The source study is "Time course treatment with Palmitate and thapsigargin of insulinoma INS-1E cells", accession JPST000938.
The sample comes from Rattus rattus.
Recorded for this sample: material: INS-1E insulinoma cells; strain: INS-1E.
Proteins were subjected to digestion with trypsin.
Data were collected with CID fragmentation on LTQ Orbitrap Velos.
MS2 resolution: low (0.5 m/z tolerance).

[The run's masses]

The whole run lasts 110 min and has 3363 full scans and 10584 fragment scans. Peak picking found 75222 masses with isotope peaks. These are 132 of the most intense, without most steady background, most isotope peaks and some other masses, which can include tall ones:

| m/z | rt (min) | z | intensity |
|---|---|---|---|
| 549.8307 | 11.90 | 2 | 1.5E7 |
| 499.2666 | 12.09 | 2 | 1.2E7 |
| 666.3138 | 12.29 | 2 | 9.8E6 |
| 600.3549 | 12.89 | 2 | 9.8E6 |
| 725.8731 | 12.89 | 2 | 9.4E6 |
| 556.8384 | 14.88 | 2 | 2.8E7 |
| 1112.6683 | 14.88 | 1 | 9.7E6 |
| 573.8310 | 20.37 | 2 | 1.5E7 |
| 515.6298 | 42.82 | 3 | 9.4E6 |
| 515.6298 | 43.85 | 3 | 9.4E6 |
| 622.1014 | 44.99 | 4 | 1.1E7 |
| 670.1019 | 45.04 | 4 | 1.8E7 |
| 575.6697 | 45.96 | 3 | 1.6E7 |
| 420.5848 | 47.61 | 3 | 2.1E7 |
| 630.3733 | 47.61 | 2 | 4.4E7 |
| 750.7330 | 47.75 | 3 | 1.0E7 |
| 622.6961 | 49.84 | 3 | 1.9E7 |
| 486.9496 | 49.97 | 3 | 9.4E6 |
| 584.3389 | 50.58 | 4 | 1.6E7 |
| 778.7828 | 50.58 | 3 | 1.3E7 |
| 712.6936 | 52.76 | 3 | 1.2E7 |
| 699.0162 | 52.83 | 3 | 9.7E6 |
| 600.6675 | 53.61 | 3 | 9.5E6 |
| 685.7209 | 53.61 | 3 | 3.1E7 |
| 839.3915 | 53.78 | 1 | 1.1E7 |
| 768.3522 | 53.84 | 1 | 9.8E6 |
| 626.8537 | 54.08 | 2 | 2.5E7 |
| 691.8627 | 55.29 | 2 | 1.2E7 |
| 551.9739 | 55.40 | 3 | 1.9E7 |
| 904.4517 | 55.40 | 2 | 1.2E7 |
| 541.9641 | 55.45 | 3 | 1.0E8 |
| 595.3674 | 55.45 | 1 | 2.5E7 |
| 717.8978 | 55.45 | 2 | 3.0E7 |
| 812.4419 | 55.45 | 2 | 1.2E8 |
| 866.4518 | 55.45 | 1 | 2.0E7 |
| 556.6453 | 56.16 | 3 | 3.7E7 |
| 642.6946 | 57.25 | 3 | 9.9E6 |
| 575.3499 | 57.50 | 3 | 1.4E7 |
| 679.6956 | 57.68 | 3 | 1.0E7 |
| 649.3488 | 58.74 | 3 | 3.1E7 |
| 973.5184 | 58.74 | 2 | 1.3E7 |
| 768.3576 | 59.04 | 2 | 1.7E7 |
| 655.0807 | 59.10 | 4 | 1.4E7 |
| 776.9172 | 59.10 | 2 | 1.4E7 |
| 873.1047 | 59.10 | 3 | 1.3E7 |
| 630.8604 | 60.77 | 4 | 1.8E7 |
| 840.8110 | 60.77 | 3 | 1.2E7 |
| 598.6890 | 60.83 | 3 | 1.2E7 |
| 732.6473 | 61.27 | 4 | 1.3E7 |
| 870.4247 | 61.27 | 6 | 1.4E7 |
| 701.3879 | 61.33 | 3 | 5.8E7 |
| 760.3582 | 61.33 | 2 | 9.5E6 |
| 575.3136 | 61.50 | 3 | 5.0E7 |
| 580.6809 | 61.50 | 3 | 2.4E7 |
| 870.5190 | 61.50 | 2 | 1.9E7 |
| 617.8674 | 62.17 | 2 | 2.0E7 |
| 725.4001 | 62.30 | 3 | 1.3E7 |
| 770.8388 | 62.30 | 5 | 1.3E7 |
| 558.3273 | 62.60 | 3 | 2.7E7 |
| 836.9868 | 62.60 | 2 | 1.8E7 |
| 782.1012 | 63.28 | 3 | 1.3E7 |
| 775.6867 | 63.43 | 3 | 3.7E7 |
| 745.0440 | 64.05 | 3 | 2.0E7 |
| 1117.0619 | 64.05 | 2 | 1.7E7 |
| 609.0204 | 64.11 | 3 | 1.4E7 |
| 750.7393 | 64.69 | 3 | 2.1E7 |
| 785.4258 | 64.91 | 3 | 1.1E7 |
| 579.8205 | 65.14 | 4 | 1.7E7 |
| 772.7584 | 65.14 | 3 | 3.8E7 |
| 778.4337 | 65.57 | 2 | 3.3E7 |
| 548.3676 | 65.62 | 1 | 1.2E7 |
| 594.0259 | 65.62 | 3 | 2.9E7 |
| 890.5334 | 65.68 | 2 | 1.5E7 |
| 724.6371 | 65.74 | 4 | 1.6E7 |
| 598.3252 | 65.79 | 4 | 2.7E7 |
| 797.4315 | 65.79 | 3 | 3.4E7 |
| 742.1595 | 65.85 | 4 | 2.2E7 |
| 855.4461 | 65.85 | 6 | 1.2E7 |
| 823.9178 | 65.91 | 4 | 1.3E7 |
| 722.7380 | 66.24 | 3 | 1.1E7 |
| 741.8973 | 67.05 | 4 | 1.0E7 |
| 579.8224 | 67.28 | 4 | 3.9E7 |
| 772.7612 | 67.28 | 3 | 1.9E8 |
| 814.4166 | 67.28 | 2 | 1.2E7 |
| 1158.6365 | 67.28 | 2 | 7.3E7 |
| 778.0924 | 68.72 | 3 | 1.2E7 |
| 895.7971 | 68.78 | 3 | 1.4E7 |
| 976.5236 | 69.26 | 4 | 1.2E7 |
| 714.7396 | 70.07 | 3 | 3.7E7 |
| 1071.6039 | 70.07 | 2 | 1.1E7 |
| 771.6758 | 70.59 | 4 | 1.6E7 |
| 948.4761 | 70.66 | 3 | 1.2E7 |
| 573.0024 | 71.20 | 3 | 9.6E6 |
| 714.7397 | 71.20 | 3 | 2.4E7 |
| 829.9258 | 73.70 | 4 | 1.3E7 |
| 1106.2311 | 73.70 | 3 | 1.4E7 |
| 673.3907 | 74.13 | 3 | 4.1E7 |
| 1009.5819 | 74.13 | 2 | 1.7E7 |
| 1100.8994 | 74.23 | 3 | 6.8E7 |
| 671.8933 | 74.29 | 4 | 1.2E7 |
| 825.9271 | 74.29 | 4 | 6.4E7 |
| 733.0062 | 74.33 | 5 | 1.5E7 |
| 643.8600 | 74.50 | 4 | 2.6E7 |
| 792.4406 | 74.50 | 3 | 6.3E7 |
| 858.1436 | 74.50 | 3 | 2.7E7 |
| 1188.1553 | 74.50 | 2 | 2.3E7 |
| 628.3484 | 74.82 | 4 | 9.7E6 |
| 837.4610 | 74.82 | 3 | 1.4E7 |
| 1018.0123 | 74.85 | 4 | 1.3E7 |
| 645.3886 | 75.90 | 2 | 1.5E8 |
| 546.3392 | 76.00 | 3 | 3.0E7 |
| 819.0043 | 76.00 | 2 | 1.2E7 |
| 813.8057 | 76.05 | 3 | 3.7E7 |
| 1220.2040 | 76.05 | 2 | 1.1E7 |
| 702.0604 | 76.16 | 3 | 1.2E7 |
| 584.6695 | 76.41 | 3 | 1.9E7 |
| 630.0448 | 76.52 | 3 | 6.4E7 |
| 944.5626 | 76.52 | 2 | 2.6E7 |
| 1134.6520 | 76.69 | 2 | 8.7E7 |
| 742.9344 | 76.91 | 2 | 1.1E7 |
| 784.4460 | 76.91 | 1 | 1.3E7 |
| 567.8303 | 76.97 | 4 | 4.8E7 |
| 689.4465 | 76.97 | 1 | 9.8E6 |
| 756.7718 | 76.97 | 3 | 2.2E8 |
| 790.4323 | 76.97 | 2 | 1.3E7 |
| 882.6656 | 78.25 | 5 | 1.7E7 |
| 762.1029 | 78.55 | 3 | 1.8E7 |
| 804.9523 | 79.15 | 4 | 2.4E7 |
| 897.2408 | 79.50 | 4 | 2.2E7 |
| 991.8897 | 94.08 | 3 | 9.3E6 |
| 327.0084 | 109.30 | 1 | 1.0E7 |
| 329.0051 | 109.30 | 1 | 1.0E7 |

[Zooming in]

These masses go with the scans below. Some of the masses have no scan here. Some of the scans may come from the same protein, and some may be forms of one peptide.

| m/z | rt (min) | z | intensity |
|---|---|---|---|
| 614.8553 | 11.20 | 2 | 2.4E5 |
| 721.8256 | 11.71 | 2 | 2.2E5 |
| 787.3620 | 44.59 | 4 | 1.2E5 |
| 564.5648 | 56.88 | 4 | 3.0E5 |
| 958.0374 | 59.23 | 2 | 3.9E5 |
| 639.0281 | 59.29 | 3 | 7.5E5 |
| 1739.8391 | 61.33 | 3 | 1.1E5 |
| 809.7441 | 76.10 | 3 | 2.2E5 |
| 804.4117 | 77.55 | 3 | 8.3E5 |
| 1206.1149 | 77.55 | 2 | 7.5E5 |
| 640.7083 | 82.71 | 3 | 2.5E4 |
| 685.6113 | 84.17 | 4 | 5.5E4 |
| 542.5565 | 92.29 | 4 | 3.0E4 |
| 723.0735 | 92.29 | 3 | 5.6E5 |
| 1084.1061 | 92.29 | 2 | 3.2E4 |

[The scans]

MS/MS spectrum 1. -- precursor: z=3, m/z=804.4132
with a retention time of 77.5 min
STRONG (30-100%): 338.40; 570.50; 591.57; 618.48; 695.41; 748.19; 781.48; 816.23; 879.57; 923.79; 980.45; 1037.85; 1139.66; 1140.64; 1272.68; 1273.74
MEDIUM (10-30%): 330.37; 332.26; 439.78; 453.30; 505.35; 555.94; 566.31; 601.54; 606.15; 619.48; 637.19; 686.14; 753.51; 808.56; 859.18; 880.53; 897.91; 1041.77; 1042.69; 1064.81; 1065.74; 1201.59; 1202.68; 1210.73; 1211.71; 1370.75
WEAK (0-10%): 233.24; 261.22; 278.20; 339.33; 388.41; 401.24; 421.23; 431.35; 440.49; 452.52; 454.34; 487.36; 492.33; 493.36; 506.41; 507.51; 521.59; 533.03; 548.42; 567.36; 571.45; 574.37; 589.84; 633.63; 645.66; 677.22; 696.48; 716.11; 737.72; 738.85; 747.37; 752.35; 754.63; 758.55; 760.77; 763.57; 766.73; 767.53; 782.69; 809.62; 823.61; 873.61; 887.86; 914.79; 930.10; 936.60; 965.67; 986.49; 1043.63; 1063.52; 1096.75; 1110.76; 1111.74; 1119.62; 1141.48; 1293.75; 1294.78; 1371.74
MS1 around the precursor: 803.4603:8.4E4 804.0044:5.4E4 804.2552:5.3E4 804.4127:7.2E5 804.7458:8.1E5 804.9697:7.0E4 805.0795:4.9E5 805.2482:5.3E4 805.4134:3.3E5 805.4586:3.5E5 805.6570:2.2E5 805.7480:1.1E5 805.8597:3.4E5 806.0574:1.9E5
Proposed sequence: [+304.2054]-TVLYPYC[+57.0215]APYALELDYR
Est. probability: 0.99
Fragment ions: y2 (338.40) | y3 (453.30) | y3 M+1 (454.34) | b2-H2O (487.36) | b2 (505.35) | b2 M+1 (506.41) | y4-H2O (548.42) | y4 (566.31) | y4 M+1 (567.36) | y9++ (570.50) | b7++ or b3-NH3 (601.54) | y10++ (606.15) | b3 (618.48) | b3 M+1 (619.48) | b8++ (637.19) | y11++ (686.14) | y5 (695.41) | y5 M+1 (696.48) | a4 (753.51) | b4-H2O (763.57) | b4 (781.48) | y6 (808.56) | y6 M+1 (809.62) | y13++ (816.23) | b12++ (859.18) | y7 (879.57) | y7 M+1 (880.53) | y14++ (897.91) | b13++ (923.79) | b14++ (980.45) | b15++ (1037.85) | b6 (1041.77) | y8 (1042.69) | y8 M+1 (1043.63) | y9 (1139.66) | y9 M+1 (1140.64) | b7 (1201.59) | b7 M+1 (1202.68) | y10 (1210.73) | y10 M+1 (1211.71) | b8 (1272.68) | b8 M+1 (1273.74) | y11 (1370.75) | y11 M+1 (1371.74)

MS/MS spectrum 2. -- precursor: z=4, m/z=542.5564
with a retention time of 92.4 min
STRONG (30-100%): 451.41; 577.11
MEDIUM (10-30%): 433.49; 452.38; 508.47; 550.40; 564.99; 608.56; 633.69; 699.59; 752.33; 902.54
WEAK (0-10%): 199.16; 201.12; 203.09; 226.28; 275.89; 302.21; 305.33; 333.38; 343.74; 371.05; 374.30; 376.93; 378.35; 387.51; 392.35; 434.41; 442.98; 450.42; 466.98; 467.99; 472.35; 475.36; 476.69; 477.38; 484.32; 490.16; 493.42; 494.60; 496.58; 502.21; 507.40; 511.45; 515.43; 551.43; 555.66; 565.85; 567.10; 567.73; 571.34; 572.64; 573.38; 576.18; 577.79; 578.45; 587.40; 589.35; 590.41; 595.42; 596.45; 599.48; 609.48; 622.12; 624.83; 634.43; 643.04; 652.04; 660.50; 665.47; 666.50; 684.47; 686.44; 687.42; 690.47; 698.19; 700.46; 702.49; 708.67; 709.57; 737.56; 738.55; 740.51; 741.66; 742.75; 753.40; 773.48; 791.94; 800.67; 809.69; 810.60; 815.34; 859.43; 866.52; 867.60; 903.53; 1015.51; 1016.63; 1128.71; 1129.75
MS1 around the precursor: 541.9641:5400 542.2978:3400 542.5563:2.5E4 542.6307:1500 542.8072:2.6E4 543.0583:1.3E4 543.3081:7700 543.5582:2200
Proposed sequence: [+304.2054]-SFFSEIISSISDVK[+304.2054]
Est. probability: 0.99
Fragment ions: y4++ (376.93) | b1 (392.35) | y5++ or y1-H2O (433.49) | y1 (451.41) | y1 M+1 (452.38) | b6++ (508.47) | y2 (550.40) | y2 M+1 (551.43) | b7++ (564.99) | y8++ (577.11) | b8++ (608.56) | y9++ (633.69) | b9-H2O++ (643.04) | y3 (665.47) | y3 M+1 (666.50) | b3 (686.44) | b3 M+1 (687.42) | b10-H2O++ (699.59) | b10++ (708.67) | y11++ (741.66) | y4 or b11++ (752.33) | b4 (773.48) | b12++ (809.69) | b5 (902.54) | b5 M+1 (903.53) | b6 (1015.51) | b6 M+1 (1016.63) | b7 (1128.71) | b7 M+1 (1129.75)

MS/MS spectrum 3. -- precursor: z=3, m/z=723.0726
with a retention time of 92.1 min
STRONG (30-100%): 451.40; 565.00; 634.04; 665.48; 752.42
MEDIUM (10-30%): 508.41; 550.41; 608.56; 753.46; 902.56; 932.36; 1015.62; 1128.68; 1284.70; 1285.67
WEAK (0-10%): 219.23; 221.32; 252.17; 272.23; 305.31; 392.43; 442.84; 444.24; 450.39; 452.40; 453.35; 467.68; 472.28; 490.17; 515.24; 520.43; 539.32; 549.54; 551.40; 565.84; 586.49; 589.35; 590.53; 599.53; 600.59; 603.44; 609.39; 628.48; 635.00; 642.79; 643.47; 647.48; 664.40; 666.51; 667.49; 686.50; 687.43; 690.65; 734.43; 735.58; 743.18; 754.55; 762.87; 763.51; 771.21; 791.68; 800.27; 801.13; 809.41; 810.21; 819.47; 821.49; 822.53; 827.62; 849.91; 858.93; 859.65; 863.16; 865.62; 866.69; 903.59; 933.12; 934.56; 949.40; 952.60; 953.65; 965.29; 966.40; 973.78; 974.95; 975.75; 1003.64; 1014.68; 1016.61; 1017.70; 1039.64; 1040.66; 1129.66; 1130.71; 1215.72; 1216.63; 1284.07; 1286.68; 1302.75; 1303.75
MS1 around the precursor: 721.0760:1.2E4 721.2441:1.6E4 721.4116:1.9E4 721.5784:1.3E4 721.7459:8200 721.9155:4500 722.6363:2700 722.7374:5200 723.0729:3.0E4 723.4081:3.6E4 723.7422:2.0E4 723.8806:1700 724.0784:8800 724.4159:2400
Same neutral mass as scan 2, at another charge and at about the same time. Recurring here: scan 2's b6++, b7, b7++, b8++, b12++, y1, y2 and y3.
Proposed sequence: [+304.2054]-SFFSEIISSISDVK[+304.2054]
Est. probability: 0.99
Fragment ions: y1 (451.40) | y1 M+1 (452.40) | b6++ (508.41) | b2 (539.32) | y2 (550.41) | y2 M+1 (551.40) | b7++ (565.00) | b8-H2O++ (599.53) | b8++ (608.56) | y3 (665.48) | y3 M+1 (666.51) | b3 (686.50) | b3 M+1 (687.43) | y4-H2O (734.43) | y4 (752.42) | y4 M+1 (753.46) | b12++ (809.41) | b13++ (858.93) | y5 (865.62) | y5 M+1 (866.69) | b5 (902.56) | b5 M+1 (903.59) | y6 (952.60) | y6 M+1 (953.65) | b6 (1015.62) | b6 M+1 (1016.61) | y7 (1039.64) | y7 M+1 (1040.66) | b7 (1128.68) | b7 M+1 (1129.66) | b8 (1215.72) | b8 M+1 (1216.63) | b9-H2O (1284.70) | b9-H2O M+1 (1285.67)

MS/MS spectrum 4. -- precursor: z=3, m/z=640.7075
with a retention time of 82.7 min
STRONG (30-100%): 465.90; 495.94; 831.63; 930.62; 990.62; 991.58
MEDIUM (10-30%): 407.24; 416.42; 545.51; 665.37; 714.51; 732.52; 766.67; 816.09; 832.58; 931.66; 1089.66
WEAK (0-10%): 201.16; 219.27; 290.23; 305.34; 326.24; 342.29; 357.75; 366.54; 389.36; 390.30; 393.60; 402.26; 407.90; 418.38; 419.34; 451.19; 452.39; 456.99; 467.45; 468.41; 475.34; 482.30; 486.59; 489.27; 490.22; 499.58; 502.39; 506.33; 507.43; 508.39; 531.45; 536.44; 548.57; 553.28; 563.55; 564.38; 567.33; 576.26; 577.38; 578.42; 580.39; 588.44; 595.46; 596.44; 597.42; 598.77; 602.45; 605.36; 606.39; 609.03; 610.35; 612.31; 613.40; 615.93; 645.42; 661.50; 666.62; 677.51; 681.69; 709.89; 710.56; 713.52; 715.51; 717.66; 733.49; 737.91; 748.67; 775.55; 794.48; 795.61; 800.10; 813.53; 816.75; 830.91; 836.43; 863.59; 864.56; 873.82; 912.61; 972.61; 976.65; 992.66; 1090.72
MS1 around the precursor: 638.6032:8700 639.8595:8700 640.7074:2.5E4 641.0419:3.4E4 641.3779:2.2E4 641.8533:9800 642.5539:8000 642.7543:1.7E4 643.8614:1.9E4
Proposed sequence: [+304.2054]-LGLGSVVPVEYLVDR
Est. probability: 0.99
Fragment ions: y2 (290.23) | y3 (389.36) | b6++ (416.42) | b1 (418.38) | b1 M+1 (419.34) | b7++ (465.90) | b2 (475.34) | y8++ (495.94) | y4 (502.39) | y9++ (545.51) | b3 (588.44) | b4 (645.42) | y5 (665.37) | b5-H2O or y13-H2O++ (714.51) | b5 (732.52) | b5 M+1 (733.49) | b12++ (766.67) | y6 (794.48) | y6 M+1 (795.61) | b13++ (816.09) | b6 (831.63) | b6 M+1 (832.58) | b7 (930.62) | b7 M+1 (931.66) | y8 (990.62) | y8 M+1 (991.58) | y9 (1089.66) | y9 M+1 (1090.72)

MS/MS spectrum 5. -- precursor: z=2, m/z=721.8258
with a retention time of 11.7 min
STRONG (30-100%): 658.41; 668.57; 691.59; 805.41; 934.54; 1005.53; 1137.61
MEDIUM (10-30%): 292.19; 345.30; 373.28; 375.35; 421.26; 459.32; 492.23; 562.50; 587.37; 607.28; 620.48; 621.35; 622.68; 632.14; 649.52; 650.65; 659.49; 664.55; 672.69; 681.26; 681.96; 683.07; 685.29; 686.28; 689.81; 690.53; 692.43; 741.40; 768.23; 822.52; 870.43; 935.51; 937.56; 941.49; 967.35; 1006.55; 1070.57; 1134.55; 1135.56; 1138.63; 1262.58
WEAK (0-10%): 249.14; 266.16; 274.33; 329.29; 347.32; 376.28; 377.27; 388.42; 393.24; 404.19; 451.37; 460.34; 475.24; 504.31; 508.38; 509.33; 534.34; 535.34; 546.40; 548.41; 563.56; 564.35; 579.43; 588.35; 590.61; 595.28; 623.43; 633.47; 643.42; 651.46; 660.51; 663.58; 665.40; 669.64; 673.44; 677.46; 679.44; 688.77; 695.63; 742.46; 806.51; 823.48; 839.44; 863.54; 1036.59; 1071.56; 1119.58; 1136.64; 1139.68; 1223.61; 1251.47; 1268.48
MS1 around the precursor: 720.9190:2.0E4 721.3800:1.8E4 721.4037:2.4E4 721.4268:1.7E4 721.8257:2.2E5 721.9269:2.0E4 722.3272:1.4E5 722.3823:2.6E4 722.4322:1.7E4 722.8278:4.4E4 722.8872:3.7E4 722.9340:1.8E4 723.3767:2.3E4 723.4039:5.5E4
Proposed sequence: not identified

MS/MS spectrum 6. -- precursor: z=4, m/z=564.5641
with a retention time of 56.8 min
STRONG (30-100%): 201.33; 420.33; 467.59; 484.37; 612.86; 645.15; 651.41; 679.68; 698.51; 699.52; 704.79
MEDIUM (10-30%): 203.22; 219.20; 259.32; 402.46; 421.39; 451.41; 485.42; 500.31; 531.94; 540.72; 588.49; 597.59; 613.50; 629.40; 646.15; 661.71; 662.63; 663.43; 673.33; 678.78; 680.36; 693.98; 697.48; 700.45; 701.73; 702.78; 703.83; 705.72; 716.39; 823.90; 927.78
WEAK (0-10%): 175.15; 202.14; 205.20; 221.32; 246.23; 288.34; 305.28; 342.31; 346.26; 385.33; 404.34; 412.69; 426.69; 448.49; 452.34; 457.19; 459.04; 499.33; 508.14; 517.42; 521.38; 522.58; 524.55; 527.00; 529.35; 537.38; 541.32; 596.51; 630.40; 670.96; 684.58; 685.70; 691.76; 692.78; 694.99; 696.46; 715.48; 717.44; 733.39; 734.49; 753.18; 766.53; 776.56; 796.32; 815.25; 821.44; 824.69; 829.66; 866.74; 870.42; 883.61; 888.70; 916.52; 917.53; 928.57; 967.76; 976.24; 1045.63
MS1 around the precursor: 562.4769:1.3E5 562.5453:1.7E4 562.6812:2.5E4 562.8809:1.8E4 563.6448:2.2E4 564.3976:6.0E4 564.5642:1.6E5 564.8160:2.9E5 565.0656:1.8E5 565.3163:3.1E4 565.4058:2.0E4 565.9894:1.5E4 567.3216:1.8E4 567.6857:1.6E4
Proposed sequence: [+304.2054]-DK[+304.2054]DLIESLSEDRAR
Est. probability: 0.99
Fragment ions: y1 (175.15) | y2 (246.23) | y4++ (259.32) | y3 (402.46) | b1 (420.33) | b1 M+1 (421.39) | y8++ (467.59) | b3++ (484.37) | y4-H2O (499.33) | y4-NH3 (500.31) | y4 (517.42) | y9++ (531.94) | y10++ (588.49) | b5++ (597.59) | y13+++ (612.86) | y5-NH3 (629.40) | y5-NH3 M+1 (630.40) | y11++ (645.15) | b12+++ (670.96) | b7-H2O++ (696.46) | y12++ (702.78) | y6-NH3 (716.39) | y6-NH3 M+1 (717.44) | y6 (733.39) | b11++ (927.78) | b3 (967.76)

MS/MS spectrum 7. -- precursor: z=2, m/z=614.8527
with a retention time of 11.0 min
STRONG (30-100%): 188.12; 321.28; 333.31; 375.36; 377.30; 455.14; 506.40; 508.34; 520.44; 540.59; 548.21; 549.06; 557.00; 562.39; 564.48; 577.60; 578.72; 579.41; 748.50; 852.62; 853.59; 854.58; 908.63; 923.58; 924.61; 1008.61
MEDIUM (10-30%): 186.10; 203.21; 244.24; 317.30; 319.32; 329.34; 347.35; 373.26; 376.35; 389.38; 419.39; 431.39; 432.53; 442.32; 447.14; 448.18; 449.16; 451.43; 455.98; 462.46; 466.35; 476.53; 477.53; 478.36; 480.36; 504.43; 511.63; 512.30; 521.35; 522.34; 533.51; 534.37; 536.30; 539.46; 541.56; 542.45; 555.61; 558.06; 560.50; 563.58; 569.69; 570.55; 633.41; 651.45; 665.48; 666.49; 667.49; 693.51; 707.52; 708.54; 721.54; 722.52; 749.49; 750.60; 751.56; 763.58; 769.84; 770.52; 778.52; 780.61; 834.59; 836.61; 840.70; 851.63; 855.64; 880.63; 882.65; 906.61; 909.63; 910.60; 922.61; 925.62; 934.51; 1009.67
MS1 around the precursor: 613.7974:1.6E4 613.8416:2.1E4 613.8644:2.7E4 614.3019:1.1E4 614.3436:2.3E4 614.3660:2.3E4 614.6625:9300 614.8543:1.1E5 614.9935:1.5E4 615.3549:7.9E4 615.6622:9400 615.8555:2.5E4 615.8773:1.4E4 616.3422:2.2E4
Proposed sequence: [+42.0106]-YIC[+57.0215]VSLK[+304.2054]
Est. probability: 0.40
Fragment ions: b2 (319.32) | y1 (451.43) | y2 (564.48) | y3 (651.45) | b6 (778.52)

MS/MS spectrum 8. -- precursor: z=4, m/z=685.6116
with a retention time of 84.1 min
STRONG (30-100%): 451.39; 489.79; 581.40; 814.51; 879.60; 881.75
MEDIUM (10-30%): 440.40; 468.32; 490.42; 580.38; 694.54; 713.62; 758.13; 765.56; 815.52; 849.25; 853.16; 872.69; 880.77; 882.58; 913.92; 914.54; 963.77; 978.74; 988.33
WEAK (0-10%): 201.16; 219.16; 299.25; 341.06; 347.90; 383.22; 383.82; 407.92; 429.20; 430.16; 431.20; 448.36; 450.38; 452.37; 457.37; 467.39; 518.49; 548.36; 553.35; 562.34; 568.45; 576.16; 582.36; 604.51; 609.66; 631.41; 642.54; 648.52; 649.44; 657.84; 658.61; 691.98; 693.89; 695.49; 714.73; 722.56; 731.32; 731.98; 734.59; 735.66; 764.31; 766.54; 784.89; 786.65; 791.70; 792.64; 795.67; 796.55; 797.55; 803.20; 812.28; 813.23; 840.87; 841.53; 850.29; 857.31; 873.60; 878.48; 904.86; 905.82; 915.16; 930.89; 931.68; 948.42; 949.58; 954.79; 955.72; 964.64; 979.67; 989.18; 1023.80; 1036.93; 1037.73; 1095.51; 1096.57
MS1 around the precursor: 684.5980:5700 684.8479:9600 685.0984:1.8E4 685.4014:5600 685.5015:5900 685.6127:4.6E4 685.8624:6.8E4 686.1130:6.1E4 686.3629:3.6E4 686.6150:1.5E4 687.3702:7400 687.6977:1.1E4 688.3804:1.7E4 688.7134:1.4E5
Proposed sequence: [+304.2054]-YILANVGDQFC[+57.0215]QLVM[+15.9949]SEK[+304.2054]
Est. probability: 0.99
Fragment ions: a1 (440.40) | y1 (451.39) | y1 M+1 (452.37) | b1 (468.32) | b6++ (489.79) | y2 (580.38) | b2 (581.40) | b2 M+1 (582.36) | y3-H2O (649.44) | y8++ (657.84) | b3 (694.54) | b3 M+1 (695.49) | b10++ (713.62) | y9++ (731.32) | b4 (765.56) | b4 M+1 (766.54) | y4 (814.51) | y4 M+1 (815.52) | y11++ (853.16) | y12-H2O++ (872.69) | b5 (879.60) | b5 M+1 (880.77) | y12++ (881.75) | b13++ (913.92) | b14++ (963.77) | b6 (978.74) | b6 M+1 (979.67) | y14++ (988.33)

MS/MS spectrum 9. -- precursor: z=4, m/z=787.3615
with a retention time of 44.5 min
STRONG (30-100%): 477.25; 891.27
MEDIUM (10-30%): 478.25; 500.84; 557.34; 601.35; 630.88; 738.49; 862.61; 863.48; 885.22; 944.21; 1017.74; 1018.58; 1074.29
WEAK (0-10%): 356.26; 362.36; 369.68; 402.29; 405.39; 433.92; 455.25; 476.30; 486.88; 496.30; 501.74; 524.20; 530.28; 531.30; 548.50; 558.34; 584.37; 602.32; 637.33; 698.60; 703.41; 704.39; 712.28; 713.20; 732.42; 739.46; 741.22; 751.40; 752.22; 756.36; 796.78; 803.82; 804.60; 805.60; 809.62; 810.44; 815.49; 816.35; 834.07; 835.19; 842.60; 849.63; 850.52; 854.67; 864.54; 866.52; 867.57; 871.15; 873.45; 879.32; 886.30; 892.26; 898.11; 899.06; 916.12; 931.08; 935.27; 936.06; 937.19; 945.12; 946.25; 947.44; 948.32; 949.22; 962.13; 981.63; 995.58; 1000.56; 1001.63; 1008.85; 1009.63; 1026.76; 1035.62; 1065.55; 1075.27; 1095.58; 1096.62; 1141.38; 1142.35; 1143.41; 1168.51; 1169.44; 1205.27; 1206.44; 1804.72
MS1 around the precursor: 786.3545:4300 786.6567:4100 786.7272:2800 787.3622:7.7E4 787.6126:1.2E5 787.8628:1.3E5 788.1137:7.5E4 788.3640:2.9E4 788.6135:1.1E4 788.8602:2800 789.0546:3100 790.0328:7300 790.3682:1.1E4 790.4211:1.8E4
Proposed sequence: [+304.2054]-GDPEC[+57.0215]HLFYNEQQENDGAHAQRVQ
Est. probability: 0.99
Fragment ions: b1 (362.36) | y3 (402.29) | y8++ (433.92) | b2 (477.25) | b2 M+1 (478.25) | b6++ (500.84) | y4 (530.28) | y4 M+1 (531.30) | b7++ or b3-NH3 (557.34) | y5-NH3 (584.37) | y5 (601.35) | y5 M+1 (602.32) | b8++ (630.88) | b4 (703.41) | b4 M+1 (704.39) | y6 (738.49) | y6 M+1 (739.46) | y14++ (805.60) | y7 (809.62) | y7 M+1 (810.44) | y15++ (862.61) | b5 (863.48) | b5 M+1 (864.54) | y8 (866.52) | b12++ (898.11) | y16++ (944.21) | y9 (981.63) | b6 (1000.56) | b6 M+1 (1001.63) | y17++ or b14-H2O++ (1017.74) | y18++ (1074.29) | b16++ (1141.38) | b18++ (1205.27)

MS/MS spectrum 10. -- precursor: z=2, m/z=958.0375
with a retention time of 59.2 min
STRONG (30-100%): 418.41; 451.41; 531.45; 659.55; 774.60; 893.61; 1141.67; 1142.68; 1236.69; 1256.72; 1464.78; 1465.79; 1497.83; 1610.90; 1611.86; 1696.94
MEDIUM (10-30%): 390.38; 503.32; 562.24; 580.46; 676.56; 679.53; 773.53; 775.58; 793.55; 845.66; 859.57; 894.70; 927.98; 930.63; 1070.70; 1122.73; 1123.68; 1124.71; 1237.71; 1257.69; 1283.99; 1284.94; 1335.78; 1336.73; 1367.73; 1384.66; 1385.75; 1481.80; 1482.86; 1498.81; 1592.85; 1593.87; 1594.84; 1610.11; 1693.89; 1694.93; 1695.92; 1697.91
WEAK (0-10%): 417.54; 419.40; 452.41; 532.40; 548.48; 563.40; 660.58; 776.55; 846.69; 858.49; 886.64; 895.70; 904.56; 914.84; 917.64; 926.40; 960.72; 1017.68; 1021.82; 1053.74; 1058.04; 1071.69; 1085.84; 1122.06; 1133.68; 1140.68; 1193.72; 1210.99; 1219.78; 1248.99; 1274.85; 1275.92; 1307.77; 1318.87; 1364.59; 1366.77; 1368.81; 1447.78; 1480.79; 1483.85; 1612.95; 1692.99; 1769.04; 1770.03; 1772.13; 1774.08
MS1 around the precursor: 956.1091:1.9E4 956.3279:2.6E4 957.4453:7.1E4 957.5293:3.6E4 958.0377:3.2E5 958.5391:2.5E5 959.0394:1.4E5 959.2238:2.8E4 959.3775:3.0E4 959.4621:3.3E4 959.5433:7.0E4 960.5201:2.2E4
Proposed sequence: [+304.2054]-LLQDANYNVEK[+304.2054]
Est. probability: 0.99
Fragment ions: a1 (390.38) | b1 (418.41) | b1 M+1 (419.40) | y1 (451.41) | y1 M+1 (452.41) | a2 (503.32) | b2 (531.45) | b2 M+1 (532.40) | y2 (580.46) | b3 (659.55) | b3 M+1 (660.58) | y3 (679.53) | b4 (774.60) | y4 (793.55) | b5 (845.66) | b5 M+1 (846.69) | y6-NH3 (1053.74) | y6 (1070.70) | y6 M+1 (1071.69) | b7 (1122.73) | y7 (1141.67) | y7 M+1 (1142.68) | b8-NH3 (1219.78) | b8 (1236.69) | b8 M+1 (1237.71) | y8 (1256.72) | y8 M+1 (1257.69) | a9 (1307.77) | b9 (1335.78) | b9 M+1 (1336.73) | y9-H2O (1366.77) | y9-NH3 (1367.73) | y9-NH3 M+1 (1368.81) | y9 (1384.66) | y9 M+1 (1385.75) | b10-NH3 (1447.78) | b10 (1464.78) | b10 M+1 (1465.79) | y10-NH3 (1480.79) | y10 (1497.83) | y10 M+1 (1498.81)

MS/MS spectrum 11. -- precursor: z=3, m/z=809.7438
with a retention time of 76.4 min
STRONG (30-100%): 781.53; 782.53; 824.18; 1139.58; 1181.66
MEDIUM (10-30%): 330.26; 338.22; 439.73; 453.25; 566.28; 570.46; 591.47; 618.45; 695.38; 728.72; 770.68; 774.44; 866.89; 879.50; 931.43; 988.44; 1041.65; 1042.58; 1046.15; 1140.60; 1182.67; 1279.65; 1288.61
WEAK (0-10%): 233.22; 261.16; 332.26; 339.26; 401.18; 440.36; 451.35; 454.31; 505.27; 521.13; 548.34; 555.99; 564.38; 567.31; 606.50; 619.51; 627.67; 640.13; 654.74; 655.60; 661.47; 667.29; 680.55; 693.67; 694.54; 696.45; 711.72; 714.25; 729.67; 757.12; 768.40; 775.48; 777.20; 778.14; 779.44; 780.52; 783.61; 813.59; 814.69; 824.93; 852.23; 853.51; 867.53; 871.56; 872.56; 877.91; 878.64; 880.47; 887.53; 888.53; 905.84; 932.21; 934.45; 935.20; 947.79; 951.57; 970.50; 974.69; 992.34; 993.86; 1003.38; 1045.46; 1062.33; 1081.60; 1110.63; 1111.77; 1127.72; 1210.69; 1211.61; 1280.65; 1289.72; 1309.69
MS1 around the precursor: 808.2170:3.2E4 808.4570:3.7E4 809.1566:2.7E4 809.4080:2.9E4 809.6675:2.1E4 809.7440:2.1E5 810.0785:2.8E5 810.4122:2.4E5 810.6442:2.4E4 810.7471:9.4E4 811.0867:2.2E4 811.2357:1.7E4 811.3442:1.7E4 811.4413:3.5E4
Proposed sequence: unassigned

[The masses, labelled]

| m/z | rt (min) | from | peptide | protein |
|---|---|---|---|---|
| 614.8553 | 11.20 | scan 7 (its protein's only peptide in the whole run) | [+42.0106]-YIC[+57.0215]VSLK[+304.2054] (only a guess) | RCG58727 (A6JLL3), if the peptide is right (rests on one peptide) |
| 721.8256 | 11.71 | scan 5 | unlabelled | - |
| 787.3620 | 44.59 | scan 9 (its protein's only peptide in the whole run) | [+304.2054]-GDPEC[+57.0215]HLFYNEQQENDGAHAQRVQ | Igfbp2 (rests on one peptide) |
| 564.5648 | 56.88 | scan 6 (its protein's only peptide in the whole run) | [+304.2054]-DK[+304.2054]DLIESLSEDRAR | Rb1cc1 (rests on one peptide) |
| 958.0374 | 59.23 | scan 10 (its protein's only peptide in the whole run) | [+304.2054]-LLQDANYNVEK[+304.2054] | Clpx (rests on one peptide) |
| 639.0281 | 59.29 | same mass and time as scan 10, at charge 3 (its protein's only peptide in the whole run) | [+304.2054]-LLQDANYNVEK[+304.2054] | Clpx (rests on one peptide) |
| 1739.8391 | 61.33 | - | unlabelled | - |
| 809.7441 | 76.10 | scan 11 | unlabelled | - |
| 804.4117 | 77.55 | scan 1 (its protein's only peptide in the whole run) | [+304.2054]-TVLYPYC[+57.0215]APYALELDYR | Pde12 (rests on one peptide) |
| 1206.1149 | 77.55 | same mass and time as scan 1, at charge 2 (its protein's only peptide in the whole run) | [+304.2054]-TVLYPYC[+57.0215]APYALELDYR | Pde12 (rests on one peptide) |
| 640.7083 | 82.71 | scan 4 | [+304.2054]-LGLGSVVPVEYLVDR | Kdm3b |
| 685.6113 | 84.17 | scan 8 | [+304.2054]-YILANVGDQFC[+57.0215]QLVM[+15.9949]SEK[+304.2054] | Kdm3b |
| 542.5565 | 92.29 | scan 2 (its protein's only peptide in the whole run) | [+304.2054]-SFFSEIISSISDVK[+304.2054] | Ppp2r2a (or a close relative) (rests on one peptide) |
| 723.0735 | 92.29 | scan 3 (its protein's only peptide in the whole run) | [+304.2054]-SFFSEIISSISDVK[+304.2054] | Ppp2r2a (or a close relative) (rests on one peptide) |
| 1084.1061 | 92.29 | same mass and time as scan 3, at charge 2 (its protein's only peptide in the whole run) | [+304.2054]-SFFSEIISSISDVK[+304.2054] | Ppp2r2a (or a close relative) (rests on one peptide) |

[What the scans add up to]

- Scans 4 and 8: 2 peptides of Lysine-specific demethylase (Kdm3b, A0A8I5ZXX2, Rattus norvegicus). These scans cover residues 130-144 and 990-1007 of its 1762 residues.